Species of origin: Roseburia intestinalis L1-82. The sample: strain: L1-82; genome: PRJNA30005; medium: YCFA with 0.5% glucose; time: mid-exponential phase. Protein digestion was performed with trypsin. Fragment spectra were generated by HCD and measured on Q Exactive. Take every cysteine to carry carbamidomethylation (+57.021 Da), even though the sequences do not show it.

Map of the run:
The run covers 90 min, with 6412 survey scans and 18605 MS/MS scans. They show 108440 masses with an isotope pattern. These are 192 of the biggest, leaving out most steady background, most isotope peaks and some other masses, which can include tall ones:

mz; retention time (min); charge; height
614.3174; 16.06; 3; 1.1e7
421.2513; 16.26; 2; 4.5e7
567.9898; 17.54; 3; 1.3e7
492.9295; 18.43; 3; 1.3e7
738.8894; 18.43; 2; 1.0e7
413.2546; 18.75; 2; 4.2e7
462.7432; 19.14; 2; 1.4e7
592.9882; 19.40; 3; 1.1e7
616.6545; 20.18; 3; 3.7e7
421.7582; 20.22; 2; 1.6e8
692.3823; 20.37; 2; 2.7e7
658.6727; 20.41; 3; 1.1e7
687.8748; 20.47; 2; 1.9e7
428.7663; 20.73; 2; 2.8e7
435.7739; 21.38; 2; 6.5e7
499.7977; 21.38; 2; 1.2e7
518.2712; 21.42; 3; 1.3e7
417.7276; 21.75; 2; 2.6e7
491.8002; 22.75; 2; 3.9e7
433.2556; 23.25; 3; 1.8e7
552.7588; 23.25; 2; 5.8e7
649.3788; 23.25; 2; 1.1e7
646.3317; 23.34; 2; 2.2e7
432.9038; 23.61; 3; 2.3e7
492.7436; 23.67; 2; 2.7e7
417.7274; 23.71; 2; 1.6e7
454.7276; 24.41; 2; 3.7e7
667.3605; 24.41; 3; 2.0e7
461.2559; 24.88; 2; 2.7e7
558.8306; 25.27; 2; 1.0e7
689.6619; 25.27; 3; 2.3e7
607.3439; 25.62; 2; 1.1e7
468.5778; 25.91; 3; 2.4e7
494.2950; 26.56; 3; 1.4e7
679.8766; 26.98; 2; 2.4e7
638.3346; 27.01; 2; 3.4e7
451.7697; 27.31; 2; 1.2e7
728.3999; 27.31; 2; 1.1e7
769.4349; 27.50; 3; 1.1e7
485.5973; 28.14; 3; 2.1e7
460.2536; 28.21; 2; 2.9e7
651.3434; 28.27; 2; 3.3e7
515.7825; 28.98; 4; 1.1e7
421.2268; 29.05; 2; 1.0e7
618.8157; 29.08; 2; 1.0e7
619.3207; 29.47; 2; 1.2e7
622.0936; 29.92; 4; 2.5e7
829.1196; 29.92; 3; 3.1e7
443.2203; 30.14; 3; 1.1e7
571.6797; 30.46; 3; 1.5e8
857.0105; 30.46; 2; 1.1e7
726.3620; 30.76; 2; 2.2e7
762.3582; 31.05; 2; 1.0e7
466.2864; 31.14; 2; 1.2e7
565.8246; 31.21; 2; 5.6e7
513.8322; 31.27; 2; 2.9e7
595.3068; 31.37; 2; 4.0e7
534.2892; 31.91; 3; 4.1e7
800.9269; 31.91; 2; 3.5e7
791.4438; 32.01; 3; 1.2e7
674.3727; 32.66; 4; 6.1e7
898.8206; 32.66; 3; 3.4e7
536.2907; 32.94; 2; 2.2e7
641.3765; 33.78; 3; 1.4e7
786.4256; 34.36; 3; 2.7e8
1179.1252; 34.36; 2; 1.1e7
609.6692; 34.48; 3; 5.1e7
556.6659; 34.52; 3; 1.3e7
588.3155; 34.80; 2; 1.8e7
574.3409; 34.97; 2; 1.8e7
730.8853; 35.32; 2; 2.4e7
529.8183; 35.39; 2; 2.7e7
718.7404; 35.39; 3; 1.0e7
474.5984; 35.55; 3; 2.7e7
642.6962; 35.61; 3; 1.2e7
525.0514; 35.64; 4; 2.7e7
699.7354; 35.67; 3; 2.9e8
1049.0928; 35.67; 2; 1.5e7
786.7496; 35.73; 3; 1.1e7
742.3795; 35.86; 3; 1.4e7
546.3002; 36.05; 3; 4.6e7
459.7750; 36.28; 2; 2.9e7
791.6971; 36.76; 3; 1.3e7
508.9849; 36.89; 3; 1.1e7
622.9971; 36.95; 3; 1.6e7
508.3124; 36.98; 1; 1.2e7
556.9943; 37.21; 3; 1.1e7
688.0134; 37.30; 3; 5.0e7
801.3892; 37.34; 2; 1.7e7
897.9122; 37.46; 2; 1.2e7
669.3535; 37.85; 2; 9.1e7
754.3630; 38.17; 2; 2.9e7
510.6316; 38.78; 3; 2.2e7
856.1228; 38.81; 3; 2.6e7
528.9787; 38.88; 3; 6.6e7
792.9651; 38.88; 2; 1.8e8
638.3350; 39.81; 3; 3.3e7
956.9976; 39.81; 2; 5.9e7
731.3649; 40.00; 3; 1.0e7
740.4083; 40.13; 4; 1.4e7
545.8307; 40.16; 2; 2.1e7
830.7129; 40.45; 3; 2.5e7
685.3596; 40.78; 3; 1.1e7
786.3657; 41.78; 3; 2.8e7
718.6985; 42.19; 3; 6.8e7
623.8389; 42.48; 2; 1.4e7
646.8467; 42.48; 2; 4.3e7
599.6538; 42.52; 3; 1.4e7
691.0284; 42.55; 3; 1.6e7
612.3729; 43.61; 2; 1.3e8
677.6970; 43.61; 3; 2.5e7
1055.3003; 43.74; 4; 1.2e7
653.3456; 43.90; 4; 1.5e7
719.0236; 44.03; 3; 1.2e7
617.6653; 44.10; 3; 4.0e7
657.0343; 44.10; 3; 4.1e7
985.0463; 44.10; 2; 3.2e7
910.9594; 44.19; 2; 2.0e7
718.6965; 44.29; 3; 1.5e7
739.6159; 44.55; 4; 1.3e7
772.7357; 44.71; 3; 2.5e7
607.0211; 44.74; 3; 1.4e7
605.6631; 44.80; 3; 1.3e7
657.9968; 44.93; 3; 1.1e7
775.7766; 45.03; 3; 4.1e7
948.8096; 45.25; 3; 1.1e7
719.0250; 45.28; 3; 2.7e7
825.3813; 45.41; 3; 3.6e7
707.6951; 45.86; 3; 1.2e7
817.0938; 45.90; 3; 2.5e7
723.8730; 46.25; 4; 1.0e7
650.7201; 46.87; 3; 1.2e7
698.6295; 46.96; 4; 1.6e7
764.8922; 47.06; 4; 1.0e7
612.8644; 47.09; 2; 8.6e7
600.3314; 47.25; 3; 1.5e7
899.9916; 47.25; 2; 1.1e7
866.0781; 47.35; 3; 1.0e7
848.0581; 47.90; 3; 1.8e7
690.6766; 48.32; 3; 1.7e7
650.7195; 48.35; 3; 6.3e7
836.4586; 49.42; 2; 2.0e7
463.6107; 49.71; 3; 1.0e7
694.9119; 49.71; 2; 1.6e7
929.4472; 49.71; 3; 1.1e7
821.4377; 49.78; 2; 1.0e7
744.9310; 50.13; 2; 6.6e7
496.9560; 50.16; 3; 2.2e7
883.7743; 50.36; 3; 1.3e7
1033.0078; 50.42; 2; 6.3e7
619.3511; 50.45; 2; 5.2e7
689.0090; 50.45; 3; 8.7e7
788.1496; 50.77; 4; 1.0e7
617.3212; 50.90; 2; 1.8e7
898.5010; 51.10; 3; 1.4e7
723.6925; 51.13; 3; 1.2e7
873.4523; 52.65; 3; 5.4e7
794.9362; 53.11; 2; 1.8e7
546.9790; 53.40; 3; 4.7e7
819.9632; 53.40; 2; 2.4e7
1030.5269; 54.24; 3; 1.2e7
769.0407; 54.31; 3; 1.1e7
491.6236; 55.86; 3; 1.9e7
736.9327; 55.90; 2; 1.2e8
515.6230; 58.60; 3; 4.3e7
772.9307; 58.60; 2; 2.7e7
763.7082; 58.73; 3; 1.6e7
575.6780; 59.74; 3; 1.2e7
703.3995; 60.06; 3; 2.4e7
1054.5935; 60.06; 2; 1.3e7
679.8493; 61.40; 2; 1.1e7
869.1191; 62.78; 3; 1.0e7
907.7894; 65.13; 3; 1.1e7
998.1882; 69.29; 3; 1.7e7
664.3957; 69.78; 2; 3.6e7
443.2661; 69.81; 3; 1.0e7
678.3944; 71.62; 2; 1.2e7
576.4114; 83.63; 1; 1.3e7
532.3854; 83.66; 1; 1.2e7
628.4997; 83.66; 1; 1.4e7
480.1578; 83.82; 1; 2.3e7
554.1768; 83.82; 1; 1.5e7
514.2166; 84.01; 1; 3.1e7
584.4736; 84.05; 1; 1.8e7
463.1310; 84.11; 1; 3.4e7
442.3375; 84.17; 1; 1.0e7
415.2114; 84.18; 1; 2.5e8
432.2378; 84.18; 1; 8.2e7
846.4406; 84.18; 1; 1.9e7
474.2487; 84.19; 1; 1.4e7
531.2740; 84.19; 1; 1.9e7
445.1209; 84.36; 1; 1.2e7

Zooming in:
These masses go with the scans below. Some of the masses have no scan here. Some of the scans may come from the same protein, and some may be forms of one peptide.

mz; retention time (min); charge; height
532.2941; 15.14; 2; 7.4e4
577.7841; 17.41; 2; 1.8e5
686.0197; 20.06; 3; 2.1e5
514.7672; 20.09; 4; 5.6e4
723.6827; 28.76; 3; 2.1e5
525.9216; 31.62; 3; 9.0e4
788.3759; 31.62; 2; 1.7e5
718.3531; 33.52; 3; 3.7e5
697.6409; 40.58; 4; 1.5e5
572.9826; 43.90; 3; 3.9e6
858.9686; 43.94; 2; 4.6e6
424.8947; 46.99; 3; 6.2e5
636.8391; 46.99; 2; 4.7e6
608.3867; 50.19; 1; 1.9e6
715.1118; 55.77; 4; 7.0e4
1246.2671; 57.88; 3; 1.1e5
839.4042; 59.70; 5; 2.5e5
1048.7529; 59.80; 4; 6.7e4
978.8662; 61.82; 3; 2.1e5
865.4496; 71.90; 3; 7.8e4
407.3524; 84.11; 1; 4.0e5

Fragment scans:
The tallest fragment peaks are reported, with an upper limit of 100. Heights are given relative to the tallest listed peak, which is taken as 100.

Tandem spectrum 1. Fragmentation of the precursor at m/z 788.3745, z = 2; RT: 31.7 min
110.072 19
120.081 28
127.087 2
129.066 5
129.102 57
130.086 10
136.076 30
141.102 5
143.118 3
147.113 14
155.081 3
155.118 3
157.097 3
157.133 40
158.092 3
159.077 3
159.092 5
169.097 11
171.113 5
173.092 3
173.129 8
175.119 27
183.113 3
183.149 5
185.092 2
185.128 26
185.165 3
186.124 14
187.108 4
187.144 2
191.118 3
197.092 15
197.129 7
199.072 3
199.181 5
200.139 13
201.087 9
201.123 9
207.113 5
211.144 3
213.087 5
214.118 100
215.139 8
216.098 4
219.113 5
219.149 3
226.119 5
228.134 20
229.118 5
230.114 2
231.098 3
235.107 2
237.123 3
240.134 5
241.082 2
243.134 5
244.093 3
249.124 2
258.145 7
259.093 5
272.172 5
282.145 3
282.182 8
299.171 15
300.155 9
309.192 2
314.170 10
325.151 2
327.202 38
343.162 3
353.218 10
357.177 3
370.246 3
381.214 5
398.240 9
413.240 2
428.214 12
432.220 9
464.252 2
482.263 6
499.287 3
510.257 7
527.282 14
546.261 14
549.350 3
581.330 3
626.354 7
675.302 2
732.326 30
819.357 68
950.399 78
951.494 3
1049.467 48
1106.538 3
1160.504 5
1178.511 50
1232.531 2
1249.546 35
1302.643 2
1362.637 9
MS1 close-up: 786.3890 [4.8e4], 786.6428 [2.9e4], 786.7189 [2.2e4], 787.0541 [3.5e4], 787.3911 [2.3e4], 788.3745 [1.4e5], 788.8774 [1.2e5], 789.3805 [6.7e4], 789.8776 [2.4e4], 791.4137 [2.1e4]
Ranked matches: {"VNLAEVMSGENGAER": "99%"}
Annotation:
| m/z | ion |
|---|---|
| 129.07 | internal-GA |
| 157.13 | internal-LA-CO |
| 158.09 | y1-NH3 |
| 173.09 | internal-AE-CO |
| 175.12 | y1 |
| 185.13 | internal-LA |
| 186.12 | a2 |
| 197.09 | b2-NH3 |
| 200.14 | internal-NL-CO |
| 201.09 | internal-AE |
| 201.12 | internal-EV-CO |
| 214.12 | b2 |
| 216.10 | internal-EN-CO |
| 228.13 | internal-NL |
| 229.12 | internal-EV |
| 244.09 | internal-EN |
| 282.15 | internal-AEV-H2O |
| 299.17 | internal-NLA |
| 300.16 | internal-AEV |
| 309.19 | b3-H2O |
| 314.17 | internal-LAE |
| 327.20 | b3 |
| 370.25 | a4 |
| 381.21 | b4-NH3 |
| 398.24 | b4 |
| 413.24 | internal-LAEV |
| 428.21 | internal-NLAE |
| 432.22 | y4 |
| 499.29 | a5 |
| 510.26 | b5-NH3 |
| 527.28 | b5 |
| 546.26 | y5 |
| 626.35 | b6 |
| 675.30 | y6 |
| 732.33 | y7 |
| 819.36 | y8 |
| 950.40 | y9 |
| 1049.47 | y10 |
| 1160.50 | y11-H2O |
| 1178.51 | y11 |
| 1232.53 | y12-NH3 |
| 1249.55 | y12 |
| 1362.64 | y13 |

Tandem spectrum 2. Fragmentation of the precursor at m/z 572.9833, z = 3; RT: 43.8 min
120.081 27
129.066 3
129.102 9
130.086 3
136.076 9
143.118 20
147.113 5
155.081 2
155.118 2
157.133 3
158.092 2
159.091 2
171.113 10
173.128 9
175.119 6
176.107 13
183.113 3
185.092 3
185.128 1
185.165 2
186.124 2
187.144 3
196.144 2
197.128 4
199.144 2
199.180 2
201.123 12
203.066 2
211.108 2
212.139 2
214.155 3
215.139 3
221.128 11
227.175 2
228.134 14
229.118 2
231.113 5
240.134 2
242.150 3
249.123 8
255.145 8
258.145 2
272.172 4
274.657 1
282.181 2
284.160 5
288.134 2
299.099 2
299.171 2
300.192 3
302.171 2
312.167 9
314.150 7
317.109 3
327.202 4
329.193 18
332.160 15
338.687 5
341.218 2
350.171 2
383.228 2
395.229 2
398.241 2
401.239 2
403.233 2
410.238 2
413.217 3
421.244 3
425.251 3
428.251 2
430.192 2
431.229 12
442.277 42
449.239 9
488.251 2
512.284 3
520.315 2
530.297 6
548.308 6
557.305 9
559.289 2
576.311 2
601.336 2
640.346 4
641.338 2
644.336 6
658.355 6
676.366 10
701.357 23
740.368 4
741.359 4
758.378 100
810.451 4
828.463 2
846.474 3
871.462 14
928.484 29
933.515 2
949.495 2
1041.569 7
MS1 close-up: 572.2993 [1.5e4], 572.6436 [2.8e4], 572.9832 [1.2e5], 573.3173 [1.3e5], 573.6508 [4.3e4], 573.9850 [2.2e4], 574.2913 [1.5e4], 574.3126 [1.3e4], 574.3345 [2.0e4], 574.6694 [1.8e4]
Ranked matches: {"FTTVVQIGIGGSDLGPR": "99%"}
Annotation:
| m/z | ion |
|---|---|
| 120.08 | immonium F |
| 143.12 | internal-IG-CO |
| 155.08 | internal-GP |
| 158.09 | y1-NH3 |
| 171.11 | internal-IG |
| 173.13 | internal-TV-CO |
| 175.12 | y1 |
| 183.11 | internal-TV-H2O |
| 199.14 | internal-VV |
| 201.12 | internal-TV |
| 203.07 | internal-SD |
| 214.16 | internal-QI-CO |
| 221.13 | a2 |
| 228.13 | internal-VQ |
| 229.12 | internal-DL |
| 231.11 | b2-H2O |
| 242.15 | internal-QI |
| 249.12 | b2 |
| 255.15 | y2-NH3 |
| 272.17 | y2 |
| 282.18 | internal-TVV-H2O |
| 284.16 | internal-TTV-H2O |
| 299.17 | internal-QIG |
| 300.19 | internal-TVV |
| 302.17 | internal-TTV |
| 312.17 | y3-NH3 |
| 317.11 | internal-GGSD |
| 327.20 | internal-VVQ |
| 329.19 | y3 |
| 332.16 | b3-H2O |
| 341.22 | internal-VQI |
| 350.17 | b3 |
| 398.24 | internal-VQIG |
| 401.24 | internal-TTVV |
| 421.24 | a4 |
| 425.25 | y4-NH3 |
| 428.25 | internal-TVVQ |
| 431.23 | b4-H2O |
| 442.28 | y4 |
| 449.24 | b4 |
| 512.28 | y11-H2O++ |
| 520.32 | a5 |
| 530.30 | b5-H2O |
| 548.31 | b5 |
| 557.31 | y5 |
| 576.31 | y12-H2O++ |
| 644.34 | y6 |
| 658.36 | b6-H2O |
| 676.37 | b6 |
| 701.36 | y7 |
| 740.37 | y8-H2O |
| 741.36 | y8-NH3 |
| 758.38 | y8 |
| 828.46 | b8-H2O |
| 846.47 | b8 |
| 871.46 | y9 |
| 928.48 | y10 |
| 1041.57 | y11 |

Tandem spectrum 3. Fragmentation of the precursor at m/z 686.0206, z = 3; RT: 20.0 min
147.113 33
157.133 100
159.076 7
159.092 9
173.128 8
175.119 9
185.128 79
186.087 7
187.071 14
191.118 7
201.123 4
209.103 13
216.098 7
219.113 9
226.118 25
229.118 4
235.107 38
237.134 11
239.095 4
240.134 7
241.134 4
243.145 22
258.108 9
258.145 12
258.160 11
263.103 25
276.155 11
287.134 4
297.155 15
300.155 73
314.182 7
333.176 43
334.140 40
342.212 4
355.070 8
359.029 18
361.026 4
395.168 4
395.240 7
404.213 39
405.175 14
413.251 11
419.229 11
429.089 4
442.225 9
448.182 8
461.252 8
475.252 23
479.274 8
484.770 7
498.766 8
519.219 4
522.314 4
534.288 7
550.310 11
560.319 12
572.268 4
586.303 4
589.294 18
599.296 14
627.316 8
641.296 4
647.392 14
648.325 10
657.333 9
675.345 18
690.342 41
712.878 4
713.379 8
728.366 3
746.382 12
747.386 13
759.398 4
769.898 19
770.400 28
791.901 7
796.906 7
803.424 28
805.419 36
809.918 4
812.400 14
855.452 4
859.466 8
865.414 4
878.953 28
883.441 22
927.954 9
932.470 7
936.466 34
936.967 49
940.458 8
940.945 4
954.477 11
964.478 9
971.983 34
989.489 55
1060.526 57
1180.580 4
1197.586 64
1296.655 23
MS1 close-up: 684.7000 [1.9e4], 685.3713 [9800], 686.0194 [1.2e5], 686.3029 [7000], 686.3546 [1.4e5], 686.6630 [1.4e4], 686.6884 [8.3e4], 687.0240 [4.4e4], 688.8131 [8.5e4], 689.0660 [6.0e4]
Ranked matches: {"IADFANKVHAGEITNAAGEK": "99%"}
Annotation:
| m/z | ion |
|---|---|
| 147.11 | y1 |
| 157.13 | a2 |
| 159.08 | internal-AD-CO |
| 185.13 | b2 |
| 186.09 | internal-AN |
| 187.07 | internal-AD |
| 191.12 | internal-FA-CO |
| 209.10 | internal-HA |
| 216.10 | internal-TN |
| 219.11 | internal-FA |
| 235.11 | internal-DF-CO |
| 237.13 | internal-VH |
| 243.15 | internal-NK |
| 258.11 | internal-AGE |
| 258.15 | y2-H2O |
| 263.10 | internal-DF |
| 276.16 | y2 |
| 287.13 | internal-TNA |
| 300.16 | b3 |
| 314.18 | internal-ANK |
| 333.18 | y3 |
| 334.14 | internal-ADF |
| 342.21 | internal-NKV |
| 395.17 | internal-HAGE |
| 404.21 | y4 |
| 405.18 | internal-ADFA |
| 413.25 | internal-ANKV |
| 448.18 | internal-DFAN |
| 461.25 | internal-FANK |
| 475.25 | y5 |
| 479.27 | internal-NKVH |
| 498.77 | b9++ |
| 534.29 | b10++ |
| 572.27 | y6-NH3 |
| 586.30 | y17+++ |
| 589.29 | y6 |
| 599.30 | y12++ |
| 627.32 | b12++ |
| 648.33 | y19+++ |
| 675.35 | b13-NH3++ |
| 690.34 | y7 |
| 712.88 | y14++ |
| 769.90 | y15++ |
| 770.40 | y15++ iso1 |
| 796.91 | y16-NH3++ |
| 803.42 | y8 |
| 805.42 | y16++ |
| 859.47 | b8 |
| 878.95 | y17++ |
| 927.95 | y18-NH3++ |
| 932.47 | y9 |
| 936.47 | y18++ |
| 936.97 | y18++ iso1 |
| 971.98 | y19++ |
| 989.49 | y10 |
| 1060.53 | y11 |
| 1197.59 | y12 |
| 1296.66 | y13 |

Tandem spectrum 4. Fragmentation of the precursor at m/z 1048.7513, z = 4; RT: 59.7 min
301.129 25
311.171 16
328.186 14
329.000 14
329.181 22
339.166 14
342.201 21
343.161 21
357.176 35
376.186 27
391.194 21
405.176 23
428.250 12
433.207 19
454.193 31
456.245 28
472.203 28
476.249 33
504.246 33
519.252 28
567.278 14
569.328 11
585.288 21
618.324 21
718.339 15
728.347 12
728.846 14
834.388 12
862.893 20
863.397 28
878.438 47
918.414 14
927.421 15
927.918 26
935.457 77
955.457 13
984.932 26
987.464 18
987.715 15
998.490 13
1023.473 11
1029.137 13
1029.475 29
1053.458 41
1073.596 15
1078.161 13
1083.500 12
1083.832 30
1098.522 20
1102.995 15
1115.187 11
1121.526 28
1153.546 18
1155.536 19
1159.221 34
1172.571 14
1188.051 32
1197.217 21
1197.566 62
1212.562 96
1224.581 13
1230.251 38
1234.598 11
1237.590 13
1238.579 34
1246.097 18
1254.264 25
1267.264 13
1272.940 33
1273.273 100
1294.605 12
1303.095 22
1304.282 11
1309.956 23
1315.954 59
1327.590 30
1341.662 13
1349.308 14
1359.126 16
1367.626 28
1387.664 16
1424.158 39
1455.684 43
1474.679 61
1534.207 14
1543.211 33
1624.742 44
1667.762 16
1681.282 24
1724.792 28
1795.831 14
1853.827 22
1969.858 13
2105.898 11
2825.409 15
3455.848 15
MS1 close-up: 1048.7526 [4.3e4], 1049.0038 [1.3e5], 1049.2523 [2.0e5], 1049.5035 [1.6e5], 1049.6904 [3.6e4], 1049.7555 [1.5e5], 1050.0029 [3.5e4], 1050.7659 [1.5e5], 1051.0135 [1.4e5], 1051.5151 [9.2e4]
Ranked matches: {"FVEGAVDIIYHTLEETGLVHDEGPDKDGGYGPYVQSER": "99%"}
Annotation:
| m/z | ion |
|---|---|
| 301.13 | internal-YH |
| 328.19 | internal-VDI |
| 342.20 | internal-DII |
| 343.16 | internal-GAVD |
| 357.18 | internal-VEGA |
| 376.19 | b3 |
| 391.19 | y3 |
| 433.21 | b4 |
| 476.25 | a5 |
| 504.25 | b5 |
| 519.25 | y4 |
| 618.32 | y5 |
| 718.34 | b7 |
| 728.35 | y13++ |
| 728.85 | y13++ iso1 |
| 834.39 | y15++ |
| 862.89 | y16++ |
| 863.40 | y16++ iso1 |
| 878.44 | y7 |
| 927.42 | y17++ |
| 927.92 | y17++ iso1 |
| 935.46 | y8 |
| 984.93 | y18++ |
| 1029.14 | y28+++ |
| 1029.48 | y28+++ iso1 |
| 1053.46 | y19++ |
| 1083.50 | y29+++ |
| 1083.83 | y29+++ iso1 |
| 1098.52 | y9 |
| 1103.00 | y20++ |
| 1155.54 | y10 |
| 1188.05 | y22++ |
| 1197.22 | y32+++ |
| 1212.56 | y11 |
| 1230.25 | y33+++ |
| 1234.60 | b22++ |
| 1238.58 | y23++ |
| 1272.94 | y35+++ |
| 1273.27 | y35+++ iso1 |
| 1303.10 | y24++ |
| 1315.95 | y36+++ |
| 1327.59 | y12 |
| 1367.63 | y25++ |
| 1424.16 | y26++ |
| 1455.68 | y13 |
| 1474.68 | y27++ |
| 1534.21 | y28-H2O++ |
| 1543.21 | y28++ |
| 1624.74 | y29++ |
| 1667.76 | y15 |
| 1681.28 | y30++ |
| 1724.79 | y16 |
| 1853.83 | y17 |
| 2105.90 | y19 |

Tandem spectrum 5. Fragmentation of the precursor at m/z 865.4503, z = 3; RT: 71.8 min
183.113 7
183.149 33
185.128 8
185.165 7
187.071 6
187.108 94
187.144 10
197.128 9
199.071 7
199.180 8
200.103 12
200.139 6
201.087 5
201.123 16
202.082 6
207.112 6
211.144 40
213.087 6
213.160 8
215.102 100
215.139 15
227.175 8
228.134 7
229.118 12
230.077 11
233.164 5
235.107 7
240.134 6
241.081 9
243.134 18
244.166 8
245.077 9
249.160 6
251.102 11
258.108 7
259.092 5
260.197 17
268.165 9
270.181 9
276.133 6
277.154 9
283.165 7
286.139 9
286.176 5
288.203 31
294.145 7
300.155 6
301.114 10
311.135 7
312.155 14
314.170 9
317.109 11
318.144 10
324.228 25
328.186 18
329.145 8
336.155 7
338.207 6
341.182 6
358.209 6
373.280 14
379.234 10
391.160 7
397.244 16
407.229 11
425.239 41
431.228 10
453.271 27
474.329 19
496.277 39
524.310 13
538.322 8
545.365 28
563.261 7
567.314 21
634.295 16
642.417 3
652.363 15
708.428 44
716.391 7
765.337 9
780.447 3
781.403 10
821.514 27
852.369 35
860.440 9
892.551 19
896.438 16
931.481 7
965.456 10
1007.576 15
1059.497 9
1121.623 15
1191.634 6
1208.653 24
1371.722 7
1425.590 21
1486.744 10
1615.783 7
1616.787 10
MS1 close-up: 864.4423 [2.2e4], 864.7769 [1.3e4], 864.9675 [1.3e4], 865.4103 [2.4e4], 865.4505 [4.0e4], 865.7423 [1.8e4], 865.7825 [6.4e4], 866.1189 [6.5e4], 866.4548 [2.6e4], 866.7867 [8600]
Ranked matches: {"DVLPLLEAQEDYSNDALYATLLK": "99%"}
Annotation:
| m/z | ion |
|---|---|
| 187.11 | a2 |
| 187.14 | y3++ |
| 215.10 | b2 |
| 260.20 | y2 |
| 268.17 | internal-ATL-H2O |
| 286.18 | internal-ATL |
| 300.16 | internal-DAL |
| 301.11 | internal-NDA |
| 311.14 | internal-EAQ-H2O |
| 314.17 | internal-LEA |
| 317.11 | internal-SND |
| 318.14 | internal-YAT-H2O |
| 324.23 | internal-LPL |
| 328.19 | b3 |
| 329.15 | internal-EAQ |
| 336.16 | internal-YAT |
| 373.28 | y3 |
| 397.24 | a4 |
| 407.23 | b4-H2O |
| 425.24 | b4 |
| 453.27 | internal-PLLE |
| 474.33 | y4 |
| 524.31 | internal-PLLEA |
| 538.32 | b5 |
| 545.37 | y5 |
| 652.36 | internal-PLLEAQ |
| 708.43 | y6 |
| 780.45 | b7 |
| 821.51 | y7 |
| 892.55 | y8 |
| 1007.58 | y9 |
| 1121.62 | y10 |
| 1191.63 | y11-NH3 |
| 1208.65 | y11 |
| 1371.72 | y12 |
| 1486.74 | y13 |
| 1615.78 | y14 |
| 1616.79 | y14 iso1 |

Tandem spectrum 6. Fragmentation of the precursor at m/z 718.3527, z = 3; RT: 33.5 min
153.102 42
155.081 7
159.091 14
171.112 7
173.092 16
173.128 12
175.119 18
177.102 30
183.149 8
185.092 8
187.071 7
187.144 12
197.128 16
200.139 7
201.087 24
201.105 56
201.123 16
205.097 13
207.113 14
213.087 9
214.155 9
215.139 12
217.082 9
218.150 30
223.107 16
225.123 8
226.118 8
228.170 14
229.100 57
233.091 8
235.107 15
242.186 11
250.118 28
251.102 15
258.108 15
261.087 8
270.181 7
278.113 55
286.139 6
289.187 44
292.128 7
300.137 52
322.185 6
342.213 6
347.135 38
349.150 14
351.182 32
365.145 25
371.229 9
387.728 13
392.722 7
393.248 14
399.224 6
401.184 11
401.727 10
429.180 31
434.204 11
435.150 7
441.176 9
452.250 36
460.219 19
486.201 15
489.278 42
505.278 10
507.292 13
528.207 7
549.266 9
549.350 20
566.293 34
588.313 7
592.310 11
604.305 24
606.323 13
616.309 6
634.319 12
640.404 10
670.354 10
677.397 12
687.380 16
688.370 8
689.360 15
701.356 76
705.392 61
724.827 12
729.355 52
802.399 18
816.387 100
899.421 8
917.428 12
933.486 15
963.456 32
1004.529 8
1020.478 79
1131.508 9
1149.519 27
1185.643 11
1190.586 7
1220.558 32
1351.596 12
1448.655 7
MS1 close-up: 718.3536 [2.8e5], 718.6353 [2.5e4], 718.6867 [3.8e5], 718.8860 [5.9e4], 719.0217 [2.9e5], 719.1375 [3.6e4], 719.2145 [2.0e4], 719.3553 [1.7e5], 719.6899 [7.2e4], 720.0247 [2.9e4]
Ranked matches: {"VKNYSIPMAEGFSYNYAAK": "99%"}
Annotation:
| m/z | ion |
|---|---|
| 200.14 | y2-H2O |
| 201.12 | y2-NH3 |
| 218.15 | y2 |
| 228.17 | b2 |
| 258.11 | internal-AEG |
| 289.19 | y3 |
| 292.13 | internal-GFS |
| 300.14 | internal-PMA |
| 342.21 | b3 |
| 347.14 | internal-NYS-H2O |
| 349.15 | internal-NYA |
| 365.15 | internal-NYS |
| 392.72 | b7-H2O++ |
| 401.73 | b7++ |
| 429.18 | internal-PMAE |
| 441.18 | internal-YNY |
| 452.25 | y4 |
| 486.20 | internal-PMAEG |
| 505.28 | b4 |
| 528.21 | internal-SYNY |
| 549.27 | y5-NH3 |
| 566.29 | y5 |
| 592.31 | b5 |
| 677.40 | a6 |
| 687.38 | b6-H2O |
| 688.37 | b6-NH3 |
| 705.39 | b6 |
| 724.83 | y13++ |
| 729.36 | y6 |
| 816.39 | y7 |
| 933.49 | b8 |
| 963.46 | y8 |
| 1004.53 | b9 |
| 1020.48 | y9 |
| 1131.51 | y10-H2O |
| 1149.52 | y10 |
| 1190.59 | b11 |
| 1220.56 | y11 |
| 1351.60 | y12 |
| 1448.66 | y13 |

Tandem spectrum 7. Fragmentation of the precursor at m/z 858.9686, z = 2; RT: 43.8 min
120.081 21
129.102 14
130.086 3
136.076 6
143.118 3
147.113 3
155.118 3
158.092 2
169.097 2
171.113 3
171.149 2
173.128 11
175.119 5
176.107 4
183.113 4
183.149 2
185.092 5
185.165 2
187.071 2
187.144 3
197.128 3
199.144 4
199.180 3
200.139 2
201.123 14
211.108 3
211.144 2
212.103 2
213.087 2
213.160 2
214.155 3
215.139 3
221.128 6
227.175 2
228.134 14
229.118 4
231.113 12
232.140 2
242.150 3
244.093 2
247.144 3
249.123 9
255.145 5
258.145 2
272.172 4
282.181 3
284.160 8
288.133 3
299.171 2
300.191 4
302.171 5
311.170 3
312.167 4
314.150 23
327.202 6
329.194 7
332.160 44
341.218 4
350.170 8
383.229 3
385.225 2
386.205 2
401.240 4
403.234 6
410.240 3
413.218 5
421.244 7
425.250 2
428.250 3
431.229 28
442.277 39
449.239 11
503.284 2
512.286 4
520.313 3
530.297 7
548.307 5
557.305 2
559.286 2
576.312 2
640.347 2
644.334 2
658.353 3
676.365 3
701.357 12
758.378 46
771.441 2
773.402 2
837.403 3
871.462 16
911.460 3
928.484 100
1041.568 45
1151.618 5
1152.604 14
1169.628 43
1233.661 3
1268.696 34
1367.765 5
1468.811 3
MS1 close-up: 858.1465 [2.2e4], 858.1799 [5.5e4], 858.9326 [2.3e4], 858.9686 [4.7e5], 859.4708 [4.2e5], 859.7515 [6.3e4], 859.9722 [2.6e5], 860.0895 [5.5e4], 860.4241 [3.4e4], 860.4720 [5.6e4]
Same neutral mass as scan 2, in a different charge state and at about the same time. Recurring here: that scan's y4, y5, y6, y7, y8, y9, y10 and y11.
Ranked matches: {"FTTVVQIGIGGSDLGPR": "99%"}
Annotation:
| m/z | ion |
|---|---|
| 120.08 | immonium F |
| 143.12 | internal-IG-CO |
| 158.09 | y1-NH3 |
| 171.11 | internal-IG |
| 171.15 | internal-VV-CO |
| 173.13 | internal-TV-CO |
| 175.12 | y1 |
| 183.11 | internal-TV-H2O |
| 199.14 | internal-VV |
| 200.14 | internal-VQ-CO |
| 201.12 | internal-TV |
| 214.16 | internal-QI-CO |
| 221.13 | a2 |
| 228.13 | internal-VQ |
| 229.12 | internal-DL |
| 231.11 | b2-H2O |
| 242.15 | internal-QI |
| 249.12 | b2 |
| 255.15 | y2-NH3 |
| 272.17 | y2 |
| 282.18 | internal-TVV-H2O |
| 284.16 | internal-TTV-H2O |
| 299.17 | internal-QIG |
| 300.19 | internal-TVV |
| 302.17 | internal-TTV |
| 312.17 | y3-NH3 |
| 327.20 | internal-VVQ |
| 329.19 | y3 |
| 332.16 | b3-H2O |
| 341.22 | internal-VQI |
| 350.17 | b3 |
| 401.24 | internal-TTVV |
| 421.24 | a4 |
| 425.25 | y4-NH3 |
| 428.25 | internal-TVVQ |
| 431.23 | b4-H2O |
| 442.28 | y4 |
| 449.24 | b4 |
| 512.29 | y11-H2O++ |
| 520.31 | a5 |
| 530.30 | b5-H2O |
| 548.31 | b5 |
| 557.31 | y5 |
| 576.31 | y12-H2O++ |
| 644.33 | y6 |
| 658.35 | b6-H2O |
| 676.37 | b6 |
| 701.36 | y7 |
| 758.38 | y8 |
| 771.44 | b7-H2O |
| 871.46 | y9 |
| 911.46 | y10-NH3 |
| 928.48 | y10 |
| 1041.57 | y11 |
| 1151.62 | y12-H2O |
| 1152.60 | y12-NH3 |
| 1169.63 | y12 |
| 1268.70 | y13 |
| 1367.77 | y14 |
| 1468.81 | y15 |

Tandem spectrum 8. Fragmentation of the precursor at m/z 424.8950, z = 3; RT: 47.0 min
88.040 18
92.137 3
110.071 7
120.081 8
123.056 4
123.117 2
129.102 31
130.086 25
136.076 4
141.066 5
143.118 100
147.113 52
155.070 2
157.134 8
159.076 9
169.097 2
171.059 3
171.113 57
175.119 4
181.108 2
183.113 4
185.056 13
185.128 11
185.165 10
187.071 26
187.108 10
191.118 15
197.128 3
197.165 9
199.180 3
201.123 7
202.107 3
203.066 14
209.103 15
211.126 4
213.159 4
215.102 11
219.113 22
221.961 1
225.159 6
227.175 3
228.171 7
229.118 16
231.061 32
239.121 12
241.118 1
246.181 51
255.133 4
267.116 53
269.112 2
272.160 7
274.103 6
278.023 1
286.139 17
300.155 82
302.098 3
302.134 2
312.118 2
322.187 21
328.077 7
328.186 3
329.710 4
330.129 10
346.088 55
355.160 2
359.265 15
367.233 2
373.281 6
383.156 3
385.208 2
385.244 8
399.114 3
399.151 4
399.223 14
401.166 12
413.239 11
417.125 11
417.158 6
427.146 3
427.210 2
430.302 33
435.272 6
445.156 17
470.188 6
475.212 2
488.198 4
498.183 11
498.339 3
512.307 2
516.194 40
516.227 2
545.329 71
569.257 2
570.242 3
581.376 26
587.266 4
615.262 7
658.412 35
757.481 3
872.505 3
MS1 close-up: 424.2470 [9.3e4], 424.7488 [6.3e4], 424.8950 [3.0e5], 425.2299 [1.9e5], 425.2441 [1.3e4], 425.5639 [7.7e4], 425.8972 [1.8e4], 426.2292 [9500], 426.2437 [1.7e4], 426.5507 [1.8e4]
Ranked matches: {"AVDDDVLDALVK": "99%"}
Annotation:
| m/z | ion |
|---|---|
| 88.04 | immonium D |
| 129.10 | y1-H2O |
| 130.09 | y1-NH3 |
| 143.12 | a2 |
| 147.11 | y1 |
| 157.13 | internal-AL-CO |
| 159.08 | internal-DA-CO |
| 171.11 | b2 |
| 185.13 | internal-AL |
| 185.17 | internal-VL-CO |
| 187.07 | internal-DA |
| 187.11 | internal-VD-CO |
| 201.12 | internal-LD-CO |
| 203.07 | internal-DD-CO |
| 213.16 | internal-VL |
| 215.10 | internal-VD |
| 228.17 | y2-H2O |
| 229.12 | internal-LD |
| 231.06 | internal-DD |
| 246.18 | y2 |
| 286.14 | b3 |
| 300.16 | internal-LDA |
| 328.19 | internal-DVL |
| 329.71 | y6++ |
| 330.13 | internal-VDD |
| 346.09 | internal-DDD |
| 359.27 | y3 |
| 383.16 | b4-H2O |
| 399.22 | internal-VLDA |
| 401.17 | b4 |
| 413.24 | internal-LDAL |
| 430.30 | y4 |
| 445.16 | internal-VDDD |
| 488.20 | a5 |
| 498.18 | b5-H2O |
| 516.19 | b5 |
| 545.33 | y5 |
| 587.27 | a6 |
| 615.26 | b6 |
| 658.41 | y6 |
| 757.48 | y7 |
| 872.51 | y8 |

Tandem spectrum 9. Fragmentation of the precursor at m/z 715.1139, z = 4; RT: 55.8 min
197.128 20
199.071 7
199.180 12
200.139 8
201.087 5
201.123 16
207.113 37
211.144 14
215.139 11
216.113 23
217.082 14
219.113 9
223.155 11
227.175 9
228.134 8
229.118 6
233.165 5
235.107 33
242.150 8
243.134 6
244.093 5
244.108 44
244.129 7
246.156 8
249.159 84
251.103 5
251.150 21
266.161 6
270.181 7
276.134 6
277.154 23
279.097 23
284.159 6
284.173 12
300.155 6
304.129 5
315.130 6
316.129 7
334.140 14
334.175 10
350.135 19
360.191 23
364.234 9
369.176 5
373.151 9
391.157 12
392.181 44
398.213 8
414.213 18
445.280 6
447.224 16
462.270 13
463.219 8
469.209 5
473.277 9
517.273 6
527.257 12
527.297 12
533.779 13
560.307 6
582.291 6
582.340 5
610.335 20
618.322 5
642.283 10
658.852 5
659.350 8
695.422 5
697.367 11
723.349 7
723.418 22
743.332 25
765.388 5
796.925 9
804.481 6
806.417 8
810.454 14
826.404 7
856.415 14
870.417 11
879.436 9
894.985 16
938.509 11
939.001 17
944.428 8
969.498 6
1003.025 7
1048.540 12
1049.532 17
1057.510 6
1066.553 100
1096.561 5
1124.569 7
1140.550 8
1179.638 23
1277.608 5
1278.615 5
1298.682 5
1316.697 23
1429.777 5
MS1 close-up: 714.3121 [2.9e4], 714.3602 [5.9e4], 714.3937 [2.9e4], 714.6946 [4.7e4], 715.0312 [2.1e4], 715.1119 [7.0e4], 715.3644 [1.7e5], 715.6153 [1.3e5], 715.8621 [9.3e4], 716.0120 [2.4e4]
Ranked matches: {"LYDAFGWESPVYIHLPLITDENHK": "99%"}
Annotation:
| m/z | ion |
|---|---|
| 249.16 | a2 |
| 266.16 | y2-H2O |
| 276.13 | internal-AFG |
| 277.15 | b2 |
| 284.16 | internal-SPV |
| 284.17 | y2 |
| 334.14 | internal-DAF |
| 350.14 | internal-YDA |
| 360.19 | internal-PVY |
| 364.23 | internal-IHL |
| 373.15 | internal-GWE |
| 392.18 | b3 |
| 398.21 | y3 |
| 414.21 | internal-YIH |
| 447.22 | internal-SPVY |
| 463.22 | b4 |
| 473.28 | internal-PVYI |
| 527.26 | y4 |
| 527.30 | internal-YIHL |
| 533.78 | y9++ |
| 610.34 | internal-PVYIH |
| 642.28 | y5 |
| 658.85 | y11++ |
| 659.35 | y11++ iso1 |
| 723.42 | internal-PVYIHL |
| 743.33 | y6 |
| 796.93 | y13++ |
| 856.42 | y7 |
| 894.99 | y15++ |
| 938.51 | y16++ |
| 969.50 | y8 |
| 1003.03 | y17++ |
| 1048.54 | y9-H2O |
| 1049.53 | y9-NH3 |
| 1066.55 | y9 |
| 1124.57 | y19++ |
| 1179.64 | y10 |
| 1278.62 | b22-H2O++ |
| 1298.68 | y11-H2O |
| 1316.70 | y11 |
| 1429.78 | y12 |

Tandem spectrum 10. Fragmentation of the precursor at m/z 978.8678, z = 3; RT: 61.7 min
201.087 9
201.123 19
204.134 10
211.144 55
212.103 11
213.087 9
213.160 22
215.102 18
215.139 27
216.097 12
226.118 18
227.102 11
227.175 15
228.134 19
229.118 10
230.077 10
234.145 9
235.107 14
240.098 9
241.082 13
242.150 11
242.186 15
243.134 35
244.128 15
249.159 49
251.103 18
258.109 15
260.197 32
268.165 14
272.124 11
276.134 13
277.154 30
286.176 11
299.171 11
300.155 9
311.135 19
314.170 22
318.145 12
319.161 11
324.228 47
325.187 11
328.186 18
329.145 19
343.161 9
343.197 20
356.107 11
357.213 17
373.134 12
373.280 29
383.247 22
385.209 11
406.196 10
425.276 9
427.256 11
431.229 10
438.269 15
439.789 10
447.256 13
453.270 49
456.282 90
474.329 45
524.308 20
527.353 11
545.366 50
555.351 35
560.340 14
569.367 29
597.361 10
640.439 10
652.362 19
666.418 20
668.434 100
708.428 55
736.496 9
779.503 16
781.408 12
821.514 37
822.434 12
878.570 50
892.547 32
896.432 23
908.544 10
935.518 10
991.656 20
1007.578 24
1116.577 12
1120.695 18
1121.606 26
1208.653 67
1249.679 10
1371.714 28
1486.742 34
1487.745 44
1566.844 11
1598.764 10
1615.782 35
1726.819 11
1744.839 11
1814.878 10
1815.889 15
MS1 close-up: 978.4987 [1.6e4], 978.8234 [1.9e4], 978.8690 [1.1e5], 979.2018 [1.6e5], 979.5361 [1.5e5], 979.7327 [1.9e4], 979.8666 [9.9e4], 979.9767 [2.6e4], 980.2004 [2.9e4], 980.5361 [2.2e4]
Against scan 5, the neutral mass is about 340.25 Da heavier. Recurring here: scan 5's y6, y7, y8, y9, y11, y12, y13 and y14. Moved by the same mass: that scan's b2 to 555.35 (b5 here), b3 to 668.43 (b6 here), b5 to 878.57 (b8 here), b7 to 1120.70 (b10 here).
Ranked matches: {"VLKDVLPLLEAQEDYSNDALYATLLK": "99%"}
Annotation:
| m/z | ion |
|---|---|
| 201.09 | internal-EA |
| 211.14 | internal-LP |
| 213.16 | b2 |
| 215.10 | internal-DV |
| 215.14 | internal-TL |
| 227.18 | internal-LL |
| 230.08 | internal-ND |
| 235.11 | internal-YA |
| 240.10 | internal-QE-H2O |
| 242.19 | y2-H2O |
| 243.13 | internal-LE |
| 244.13 | internal-KD |
| 249.16 | internal-LY-CO |
| 251.10 | internal-YS |
| 258.11 | internal-QE |
| 260.20 | y2 |
| 268.17 | internal-ATL-H2O |
| 277.15 | internal-LY |
| 286.18 | internal-ATL |
| 300.16 | internal-DAL |
| 311.14 | internal-EAQ-H2O |
| 314.17 | internal-LEA |
| 324.23 | b3-NH3 |
| 328.19 | internal-DVL |
| 329.15 | internal-EAQ |
| 343.20 | internal-KDV |
| 357.21 | internal-LKD |
| 373.13 | internal-QED |
| 373.28 | y3 |
| 383.25 | b7++ |
| 427.26 | internal-LLEA |
| 438.27 | b4-H2O |
| 439.79 | b8++ |
| 453.27 | internal-PLLE |
| 456.28 | b4 |
| 474.33 | y4 |
| 524.31 | internal-PLLEA |
| 527.35 | y5-H2O |
| 545.37 | y5 |
| 555.35 | b5 |
| 640.44 | a6 |
| 652.36 | internal-PLLEAQ |
| 668.43 | b6 |
| 708.43 | y6 |
| 821.51 | y7 |
| 878.57 | b8 |
| 892.55 | y8 |
| 991.66 | b9 |
| 1007.58 | y9 |
| 1120.70 | b10 |
| 1208.65 | y11 |
| 1371.71 | y12 |
| 1486.74 | y13 |
| 1487.75 | y13 iso1 |
| 1598.76 | y14-NH3 |
| 1615.78 | y14 |
| 1726.82 | y15-NH3 |
| 1814.88 | y16 |
| 1815.89 | y16 iso1 |

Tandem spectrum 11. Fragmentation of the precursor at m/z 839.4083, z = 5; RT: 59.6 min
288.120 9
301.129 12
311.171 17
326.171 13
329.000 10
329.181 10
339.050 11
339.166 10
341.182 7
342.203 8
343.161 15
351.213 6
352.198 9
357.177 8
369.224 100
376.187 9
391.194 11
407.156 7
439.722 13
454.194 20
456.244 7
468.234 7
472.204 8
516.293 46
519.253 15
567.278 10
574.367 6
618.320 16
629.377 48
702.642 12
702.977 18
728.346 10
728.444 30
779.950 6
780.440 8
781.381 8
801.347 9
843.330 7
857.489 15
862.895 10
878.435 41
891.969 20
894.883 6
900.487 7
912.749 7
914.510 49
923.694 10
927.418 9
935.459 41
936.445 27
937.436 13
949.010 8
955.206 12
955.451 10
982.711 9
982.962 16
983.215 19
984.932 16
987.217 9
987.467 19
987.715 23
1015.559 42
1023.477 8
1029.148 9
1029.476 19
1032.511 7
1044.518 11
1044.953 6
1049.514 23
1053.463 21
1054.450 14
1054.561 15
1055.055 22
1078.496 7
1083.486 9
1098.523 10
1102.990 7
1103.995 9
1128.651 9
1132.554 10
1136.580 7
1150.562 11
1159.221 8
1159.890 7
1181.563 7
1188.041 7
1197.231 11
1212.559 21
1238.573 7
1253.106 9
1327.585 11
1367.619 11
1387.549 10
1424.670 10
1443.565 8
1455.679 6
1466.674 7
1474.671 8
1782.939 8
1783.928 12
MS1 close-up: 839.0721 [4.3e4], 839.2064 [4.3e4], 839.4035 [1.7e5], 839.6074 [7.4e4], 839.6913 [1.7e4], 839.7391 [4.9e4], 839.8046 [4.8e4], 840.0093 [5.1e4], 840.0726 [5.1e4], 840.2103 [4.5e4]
Ranked matches: {"FVEGAVDIIYHTLEETGLVHDEGPDKDGGYGPYVQSER selected as M+1": "99%"}
Annotation:
| m/z | ion |
|---|---|
| 288.12 | internal-ETG |
| 341.18 | internal-PDK |
| 342.20 | internal-DII |
| 343.16 | internal-GAVD |
| 352.20 | internal-HTL |
| 357.18 | internal-VEGA |
| 376.19 | b3 |
| 391.19 | y3 |
| 439.72 | y7++ |
| 468.23 | y8++ |
| 519.25 | y4 |
| 618.32 | y5 |
| 702.64 | y19+++ |
| 702.98 | y19+++ iso1 |
| 728.35 | y13++ |
| 781.38 | y6 |
| 862.90 | y16++ |
| 878.44 | y7 |
| 927.42 | y17++ |
| 935.46 | y8 |
| 984.93 | y18++ |
| 1029.15 | y28+++ |
| 1029.48 | y28+++ iso1 |
| 1044.95 | y19-NH3++ |
| 1053.46 | y19++ |
| 1083.49 | y29+++ |
| 1098.52 | y9 |
| 1102.99 | y20++ |
| 1188.04 | y22++ |
| 1197.23 | y32+++ |
| 1212.56 | y11 |
| 1238.57 | y23++ |
| 1327.59 | y12 |
| 1367.62 | y25++ |
| 1424.67 | b26-NH3++ |
| 1455.68 | y13 |
| 1474.67 | y27++ |

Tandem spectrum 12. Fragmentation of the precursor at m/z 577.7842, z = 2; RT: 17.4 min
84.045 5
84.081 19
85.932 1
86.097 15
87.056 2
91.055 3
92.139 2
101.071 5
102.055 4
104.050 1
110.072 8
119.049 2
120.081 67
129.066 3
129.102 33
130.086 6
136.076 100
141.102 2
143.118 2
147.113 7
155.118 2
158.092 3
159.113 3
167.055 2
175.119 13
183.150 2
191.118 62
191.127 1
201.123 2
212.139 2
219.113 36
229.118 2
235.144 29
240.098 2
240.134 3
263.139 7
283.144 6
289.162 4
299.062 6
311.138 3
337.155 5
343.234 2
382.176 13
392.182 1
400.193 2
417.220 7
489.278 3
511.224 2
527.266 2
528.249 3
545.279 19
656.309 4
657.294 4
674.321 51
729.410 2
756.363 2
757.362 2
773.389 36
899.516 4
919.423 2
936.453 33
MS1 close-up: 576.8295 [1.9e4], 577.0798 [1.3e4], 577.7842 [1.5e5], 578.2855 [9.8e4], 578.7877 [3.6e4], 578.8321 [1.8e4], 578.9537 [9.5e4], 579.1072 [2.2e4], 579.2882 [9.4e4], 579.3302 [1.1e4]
Ranked matches: {"AFYVEQQNR": "99%"}
Annotation:
| m/z | ion |
|---|---|
| 84.05 | immonium E-H2O |
| 87.06 | immonium N |
| 101.07 | immonium Q |
| 102.06 | immonium E |
| 120.08 | immonium F |
| 136.08 | immonium Y |
| 158.09 | y1-NH3 |
| 175.12 | y1 |
| 191.12 | a2 |
| 201.12 | internal-VE-CO |
| 219.11 | b2 |
| 229.12 | internal-VE |
| 235.14 | internal-YV-CO |
| 263.14 | internal-YV |
| 283.14 | internal-FY-CO |
| 289.16 | y2 |
| 311.14 | internal-FY |
| 382.18 | b3 |
| 392.18 | internal-YVE |
| 400.19 | y3-NH3 |
| 417.22 | y3 |
| 527.27 | y4-H2O |
| 528.25 | y4-NH3 |
| 545.28 | y4 |
| 656.31 | y5-H2O |
| 657.29 | y5-NH3 |
| 674.32 | y5 |
| 756.36 | y6-NH3 |
| 773.39 | y6 |
| 919.42 | y7-NH3 |
| 936.45 | y7 |

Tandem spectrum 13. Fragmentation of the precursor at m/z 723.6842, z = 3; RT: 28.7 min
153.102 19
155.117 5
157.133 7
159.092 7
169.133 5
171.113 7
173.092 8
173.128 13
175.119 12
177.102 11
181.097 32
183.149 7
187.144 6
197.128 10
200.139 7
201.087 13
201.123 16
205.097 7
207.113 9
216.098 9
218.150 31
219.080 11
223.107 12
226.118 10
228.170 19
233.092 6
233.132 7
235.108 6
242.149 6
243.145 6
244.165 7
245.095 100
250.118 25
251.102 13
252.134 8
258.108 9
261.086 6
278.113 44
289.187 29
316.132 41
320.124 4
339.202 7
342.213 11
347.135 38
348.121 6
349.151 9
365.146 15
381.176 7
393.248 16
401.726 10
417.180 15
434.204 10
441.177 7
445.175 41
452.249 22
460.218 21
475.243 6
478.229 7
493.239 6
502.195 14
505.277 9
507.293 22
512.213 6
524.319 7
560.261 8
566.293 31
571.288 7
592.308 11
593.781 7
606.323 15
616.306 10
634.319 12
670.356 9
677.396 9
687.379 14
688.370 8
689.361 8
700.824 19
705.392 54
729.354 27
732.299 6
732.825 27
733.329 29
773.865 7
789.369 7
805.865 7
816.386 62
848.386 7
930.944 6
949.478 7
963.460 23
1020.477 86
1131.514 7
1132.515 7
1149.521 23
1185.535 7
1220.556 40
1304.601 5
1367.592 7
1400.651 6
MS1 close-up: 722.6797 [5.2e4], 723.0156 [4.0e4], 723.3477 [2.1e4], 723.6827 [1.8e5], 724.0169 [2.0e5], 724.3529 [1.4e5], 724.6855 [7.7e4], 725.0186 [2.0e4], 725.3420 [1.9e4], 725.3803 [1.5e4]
Compared with scan 6, the neutral mass is about 15.99 Da heavier. Shared peaks include scan 6's y4, y5, y6, y7, y8, y9, y10 and y11. Shifted by that mass, divided by the ion's charge: that scan's b8 to 949.48, y12 to 1367.59, y13++ to 732.83.
Ranked matches: {"VKNYSIPM(ox)AEGFSYNYAAK": "99%"}
Annotation:
| m/z | ion |
|---|---|
| 200.14 | y2-H2O |
| 201.12 | y2-NH3 |
| 218.15 | y2 |
| 228.17 | b2 |
| 258.11 | internal-AEG |
| 289.19 | y3 |
| 316.13 | internal-PM(ox)A |
| 342.21 | b3 |
| 347.14 | internal-NYS-H2O |
| 348.12 | internal-M(ox)AE |
| 349.15 | internal-NYA |
| 365.15 | internal-NYS |
| 401.73 | b7++ |
| 441.18 | internal-YNY |
| 445.18 | internal-PM(ox)AE |
| 452.25 | y4 |
| 475.24 | b8++ |
| 478.23 | internal-NYSI |
| 493.24 | internal-KNYS |
| 502.20 | internal-PM(ox)AEG |
| 505.28 | b4 |
| 512.21 | internal-FSYN |
| 566.29 | y5 |
| 592.31 | b5 |
| 677.40 | a6 |
| 687.38 | b6-H2O |
| 688.37 | b6-NH3 |
| 700.82 | y13-CH4SO++ |
| 705.39 | b6 |
| 729.35 | y6 |
| 732.83 | y13++ |
| 733.33 | y13++ iso1 |
| 789.37 | y14++ |
| 816.39 | y7 |
| 949.48 | b8 |
| 963.46 | y8 |
| 1020.48 | y9 |
| 1131.51 | y10-H2O |
| 1132.52 | y10-H2O iso1 |
| 1149.52 | y10 |
| 1220.56 | y11 |
| 1367.59 | y12 |
| 1400.65 | y13-CH4SO |

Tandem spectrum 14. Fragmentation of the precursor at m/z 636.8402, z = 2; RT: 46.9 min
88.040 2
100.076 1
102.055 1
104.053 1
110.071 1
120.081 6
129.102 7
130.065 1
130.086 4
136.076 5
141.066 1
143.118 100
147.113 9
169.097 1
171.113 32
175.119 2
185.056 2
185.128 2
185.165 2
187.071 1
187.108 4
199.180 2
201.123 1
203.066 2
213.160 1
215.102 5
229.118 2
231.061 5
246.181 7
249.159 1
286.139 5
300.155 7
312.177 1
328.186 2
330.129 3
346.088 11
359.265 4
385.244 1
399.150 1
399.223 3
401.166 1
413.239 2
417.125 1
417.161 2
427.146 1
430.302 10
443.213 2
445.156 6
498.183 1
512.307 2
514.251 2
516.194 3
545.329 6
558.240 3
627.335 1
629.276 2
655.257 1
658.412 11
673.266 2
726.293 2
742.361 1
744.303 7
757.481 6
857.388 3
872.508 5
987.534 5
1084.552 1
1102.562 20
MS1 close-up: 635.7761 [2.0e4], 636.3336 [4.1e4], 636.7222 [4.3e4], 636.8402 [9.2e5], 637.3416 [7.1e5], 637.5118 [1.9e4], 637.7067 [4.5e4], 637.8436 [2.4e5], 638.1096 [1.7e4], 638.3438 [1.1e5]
The same neutral mass as scan 8, at another charge and at about the same time. The peaks in common include that scan's y1, y2, y3, y4, y5, y6, y7 and y8.
Ranked matches: {"AVDDDVLDALVK": "99%"}
Annotation:
| m/z | ion |
|---|---|
| 88.04 | immonium D |
| 129.10 | y1-H2O |
| 130.09 | y1-NH3 |
| 143.12 | a2 |
| 147.11 | y1 |
| 171.11 | b2 |
| 185.13 | internal-AL |
| 185.17 | internal-VL-CO |
| 187.07 | internal-DA |
| 187.11 | internal-VD-CO |
| 201.12 | internal-LD-CO |
| 203.07 | internal-DD-CO |
| 213.16 | internal-VL |
| 215.10 | internal-VD |
| 229.12 | internal-LD |
| 231.06 | internal-DD |
| 246.18 | y2 |
| 286.14 | b3 |
| 300.16 | internal-LDA |
| 328.19 | internal-DVL |
| 330.13 | internal-VDD |
| 346.09 | internal-DDD |
| 359.27 | y3 |
| 399.22 | internal-VLDA |
| 401.17 | b4 |
| 413.24 | internal-LDAL |
| 430.30 | y4 |
| 443.21 | internal-DDVL |
| 445.16 | internal-VDDD |
| 498.18 | b5-H2O |
| 516.19 | b5 |
| 545.33 | y5 |
| 658.41 | y6 |
| 757.48 | y7 |
| 872.51 | y8 |
| 987.53 | y9 |
| 1084.55 | y10-H2O |
| 1102.56 | y10 |

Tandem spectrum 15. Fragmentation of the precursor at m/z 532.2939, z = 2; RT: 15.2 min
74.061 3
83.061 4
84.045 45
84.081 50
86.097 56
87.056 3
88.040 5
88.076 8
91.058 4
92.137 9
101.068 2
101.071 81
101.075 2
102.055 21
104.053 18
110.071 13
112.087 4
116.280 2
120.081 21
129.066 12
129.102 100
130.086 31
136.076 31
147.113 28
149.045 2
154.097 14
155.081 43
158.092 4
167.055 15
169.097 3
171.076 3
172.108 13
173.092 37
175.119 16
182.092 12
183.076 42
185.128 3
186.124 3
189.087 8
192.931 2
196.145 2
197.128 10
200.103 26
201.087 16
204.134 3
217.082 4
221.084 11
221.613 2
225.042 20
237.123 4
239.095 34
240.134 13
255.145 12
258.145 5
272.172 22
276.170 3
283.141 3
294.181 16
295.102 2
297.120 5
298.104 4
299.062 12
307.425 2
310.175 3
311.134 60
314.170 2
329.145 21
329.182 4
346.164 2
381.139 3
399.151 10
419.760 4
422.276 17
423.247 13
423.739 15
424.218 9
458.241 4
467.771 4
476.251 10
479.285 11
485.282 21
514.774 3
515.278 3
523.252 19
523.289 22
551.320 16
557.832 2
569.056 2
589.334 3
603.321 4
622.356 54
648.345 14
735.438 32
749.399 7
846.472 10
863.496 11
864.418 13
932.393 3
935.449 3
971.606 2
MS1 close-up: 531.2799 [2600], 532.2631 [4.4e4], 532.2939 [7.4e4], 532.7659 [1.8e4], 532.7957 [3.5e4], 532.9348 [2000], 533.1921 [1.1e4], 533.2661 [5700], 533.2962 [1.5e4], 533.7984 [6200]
Ranked matches: {"EAQLAEKFK": "99%"}
Annotation:
| m/z | ion |
|---|---|
| 84.05 | immonium E-H2O |
| 84.08 | immonium K-NH3 |
| 86.10 | immonium L/I |
| 101.07 | immonium Q |
| 102.06 | a1 |
| 120.08 | immonium F |
| 129.10 | y1-H2O |
| 130.09 | y1-NH3 |
| 147.11 | y1 |
| 173.09 | a2 |
| 183.08 | b2-H2O |
| 201.09 | b2 |
| 276.17 | y2-H2O |
| 294.18 | y2 |
| 311.13 | b3-H2O |
| 314.17 | internal-LAE |
| 329.15 | b3 |
| 329.18 | internal-AEK |
| 422.28 | y3 |
| 423.25 | y7-H2O++ |
| 423.74 | y7-NH3++ |
| 424.22 | b4-H2O |
| 467.77 | y8++ |
| 476.25 | internal-AEKF |
| 523.29 | prec-H2O++ |
| 551.32 | y4 |
| 622.36 | y5 |
| 735.44 | y6 |
| 846.47 | y7-NH3 |
| 863.50 | y7 |

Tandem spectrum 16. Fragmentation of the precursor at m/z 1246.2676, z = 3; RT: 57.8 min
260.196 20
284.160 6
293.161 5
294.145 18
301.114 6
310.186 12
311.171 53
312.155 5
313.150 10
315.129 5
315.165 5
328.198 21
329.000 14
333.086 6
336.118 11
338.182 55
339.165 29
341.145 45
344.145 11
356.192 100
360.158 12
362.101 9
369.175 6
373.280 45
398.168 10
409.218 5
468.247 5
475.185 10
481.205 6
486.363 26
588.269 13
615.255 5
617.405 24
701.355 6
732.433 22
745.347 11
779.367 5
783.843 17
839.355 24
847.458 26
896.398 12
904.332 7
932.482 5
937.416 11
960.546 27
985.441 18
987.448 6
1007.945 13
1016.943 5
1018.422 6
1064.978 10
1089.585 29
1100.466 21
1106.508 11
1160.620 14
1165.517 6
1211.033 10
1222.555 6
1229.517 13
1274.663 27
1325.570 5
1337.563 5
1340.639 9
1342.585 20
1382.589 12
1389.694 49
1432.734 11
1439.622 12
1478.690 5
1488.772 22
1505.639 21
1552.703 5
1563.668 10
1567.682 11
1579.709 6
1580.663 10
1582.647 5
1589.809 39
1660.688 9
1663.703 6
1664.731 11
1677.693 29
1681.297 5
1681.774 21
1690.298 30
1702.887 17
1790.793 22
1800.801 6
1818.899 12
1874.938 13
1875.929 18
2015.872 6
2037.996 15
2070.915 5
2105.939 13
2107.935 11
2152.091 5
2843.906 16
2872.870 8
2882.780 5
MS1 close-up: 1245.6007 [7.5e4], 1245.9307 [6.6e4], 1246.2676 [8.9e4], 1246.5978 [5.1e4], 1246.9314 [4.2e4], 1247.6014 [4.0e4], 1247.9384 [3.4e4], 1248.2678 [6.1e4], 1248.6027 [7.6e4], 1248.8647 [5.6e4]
Ranked matches: {"QNIPNEGTTTFHDELYGDITVDNAELDDMILIK selected as M+2": "98%"}
Annotation:
| m/z | ion |
|---|---|
| 260.20 | y2 |
| 301.11 | internal-NEG |
| 315.13 | internal-NAE |
| 328.20 | a3 |
| 336.12 | internal-YGD |
| 338.18 | b3-H2O |
| 339.17 | b3-NH3 |
| 341.15 | internal-PNE |
| 344.15 | internal-LDD |
| 356.19 | b3 |
| 360.16 | internal-DMI |
| 362.10 | internal-DDM |
| 373.28 | y3 |
| 398.17 | internal-PNEG |
| 475.19 | internal-LDDM |
| 486.36 | y4 |
| 617.41 | y5 |
| 732.43 | y6 |
| 783.84 | b14-H2O++ |
| 847.46 | y7 |
| 960.55 | y8 |
| 1007.95 | b18-H2O++ |
| 1016.94 | b18++ |
| 1064.98 | b19-NH3++ |
| 1089.59 | y9 |
| 1160.62 | y10 |
| 1222.56 | b22-NH3++ |
| 1274.66 | y11 |
| 1389.69 | y12 |
| 1488.77 | y13 |
| 1589.81 | y14 |
| 1681.30 | y30-H2O++ |
| 1690.30 | y30++ |
| 1702.89 | y15 |
| 1874.94 | y17 |
| 1875.93 | y17 iso1 |
| 2015.87 | b18-NH3 |
| 2038.00 | y18 |

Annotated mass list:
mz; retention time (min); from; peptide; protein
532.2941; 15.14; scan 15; EAQLAEKFK; pgi
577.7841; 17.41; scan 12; AFYVEQQNR; pgi
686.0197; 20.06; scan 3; IADFANKVHAGEITNAAGEK; pgi
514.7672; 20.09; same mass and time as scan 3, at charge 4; IADFANKVHAGEITNAAGEK; pgi
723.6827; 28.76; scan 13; VKNYSIPM(ox)AEGFSYNYAAK; pgi
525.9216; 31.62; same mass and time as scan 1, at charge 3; VNLAEVMSGENGAER; pgi
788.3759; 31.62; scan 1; VNLAEVMSGENGAER; pgi
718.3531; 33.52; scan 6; VKNYSIPMAEGFSYNYAAK; pgi
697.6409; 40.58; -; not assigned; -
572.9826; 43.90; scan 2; FTTVVQIGIGGSDLGPR; pgi
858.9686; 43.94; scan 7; FTTVVQIGIGGSDLGPR; pgi
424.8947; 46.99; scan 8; AVDDDVLDALVK; pgi
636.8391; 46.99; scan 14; AVDDDVLDALVK; pgi
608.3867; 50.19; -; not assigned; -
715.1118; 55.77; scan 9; LYDAFGWESPVYIHLPLITDENHK; gltX
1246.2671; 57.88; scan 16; QNIPNEGTTTFHDELYGDITVDNAELDDMILIK selected as M+2; gltX
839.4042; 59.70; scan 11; FVEGAVDIIYHTLEETGLVHDEGPDKDGGYGPYVQSER selected as M+1; gltX
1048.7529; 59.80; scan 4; FVEGAVDIIYHTLEETGLVHDEGPDKDGGYGPYVQSER; gltX
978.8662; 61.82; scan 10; VLKDVLPLLEAQEDYSNDALYATLLK; gltX
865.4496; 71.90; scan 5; DVLPLLEAQEDYSNDALYATLLK; gltX
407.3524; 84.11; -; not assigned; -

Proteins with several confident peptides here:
- Scans 1, 2, 3, 6, 7, 8, 12, 13, 14 and 15: 7 peptides of Glucose-6-phosphate isomerase (pgi, C7GBK3). These scans cover residues 43-88, 92-100 and 138-183 of its 547 residues.
- Scans 4, 5, 9, 10, 11 and 16: 5 peptides of Glutamate--tRNA ligase (gltX, C7GBY0). These scans cover residues 75-112, 182-214, 253-276 and 428-453 of its 508 residues.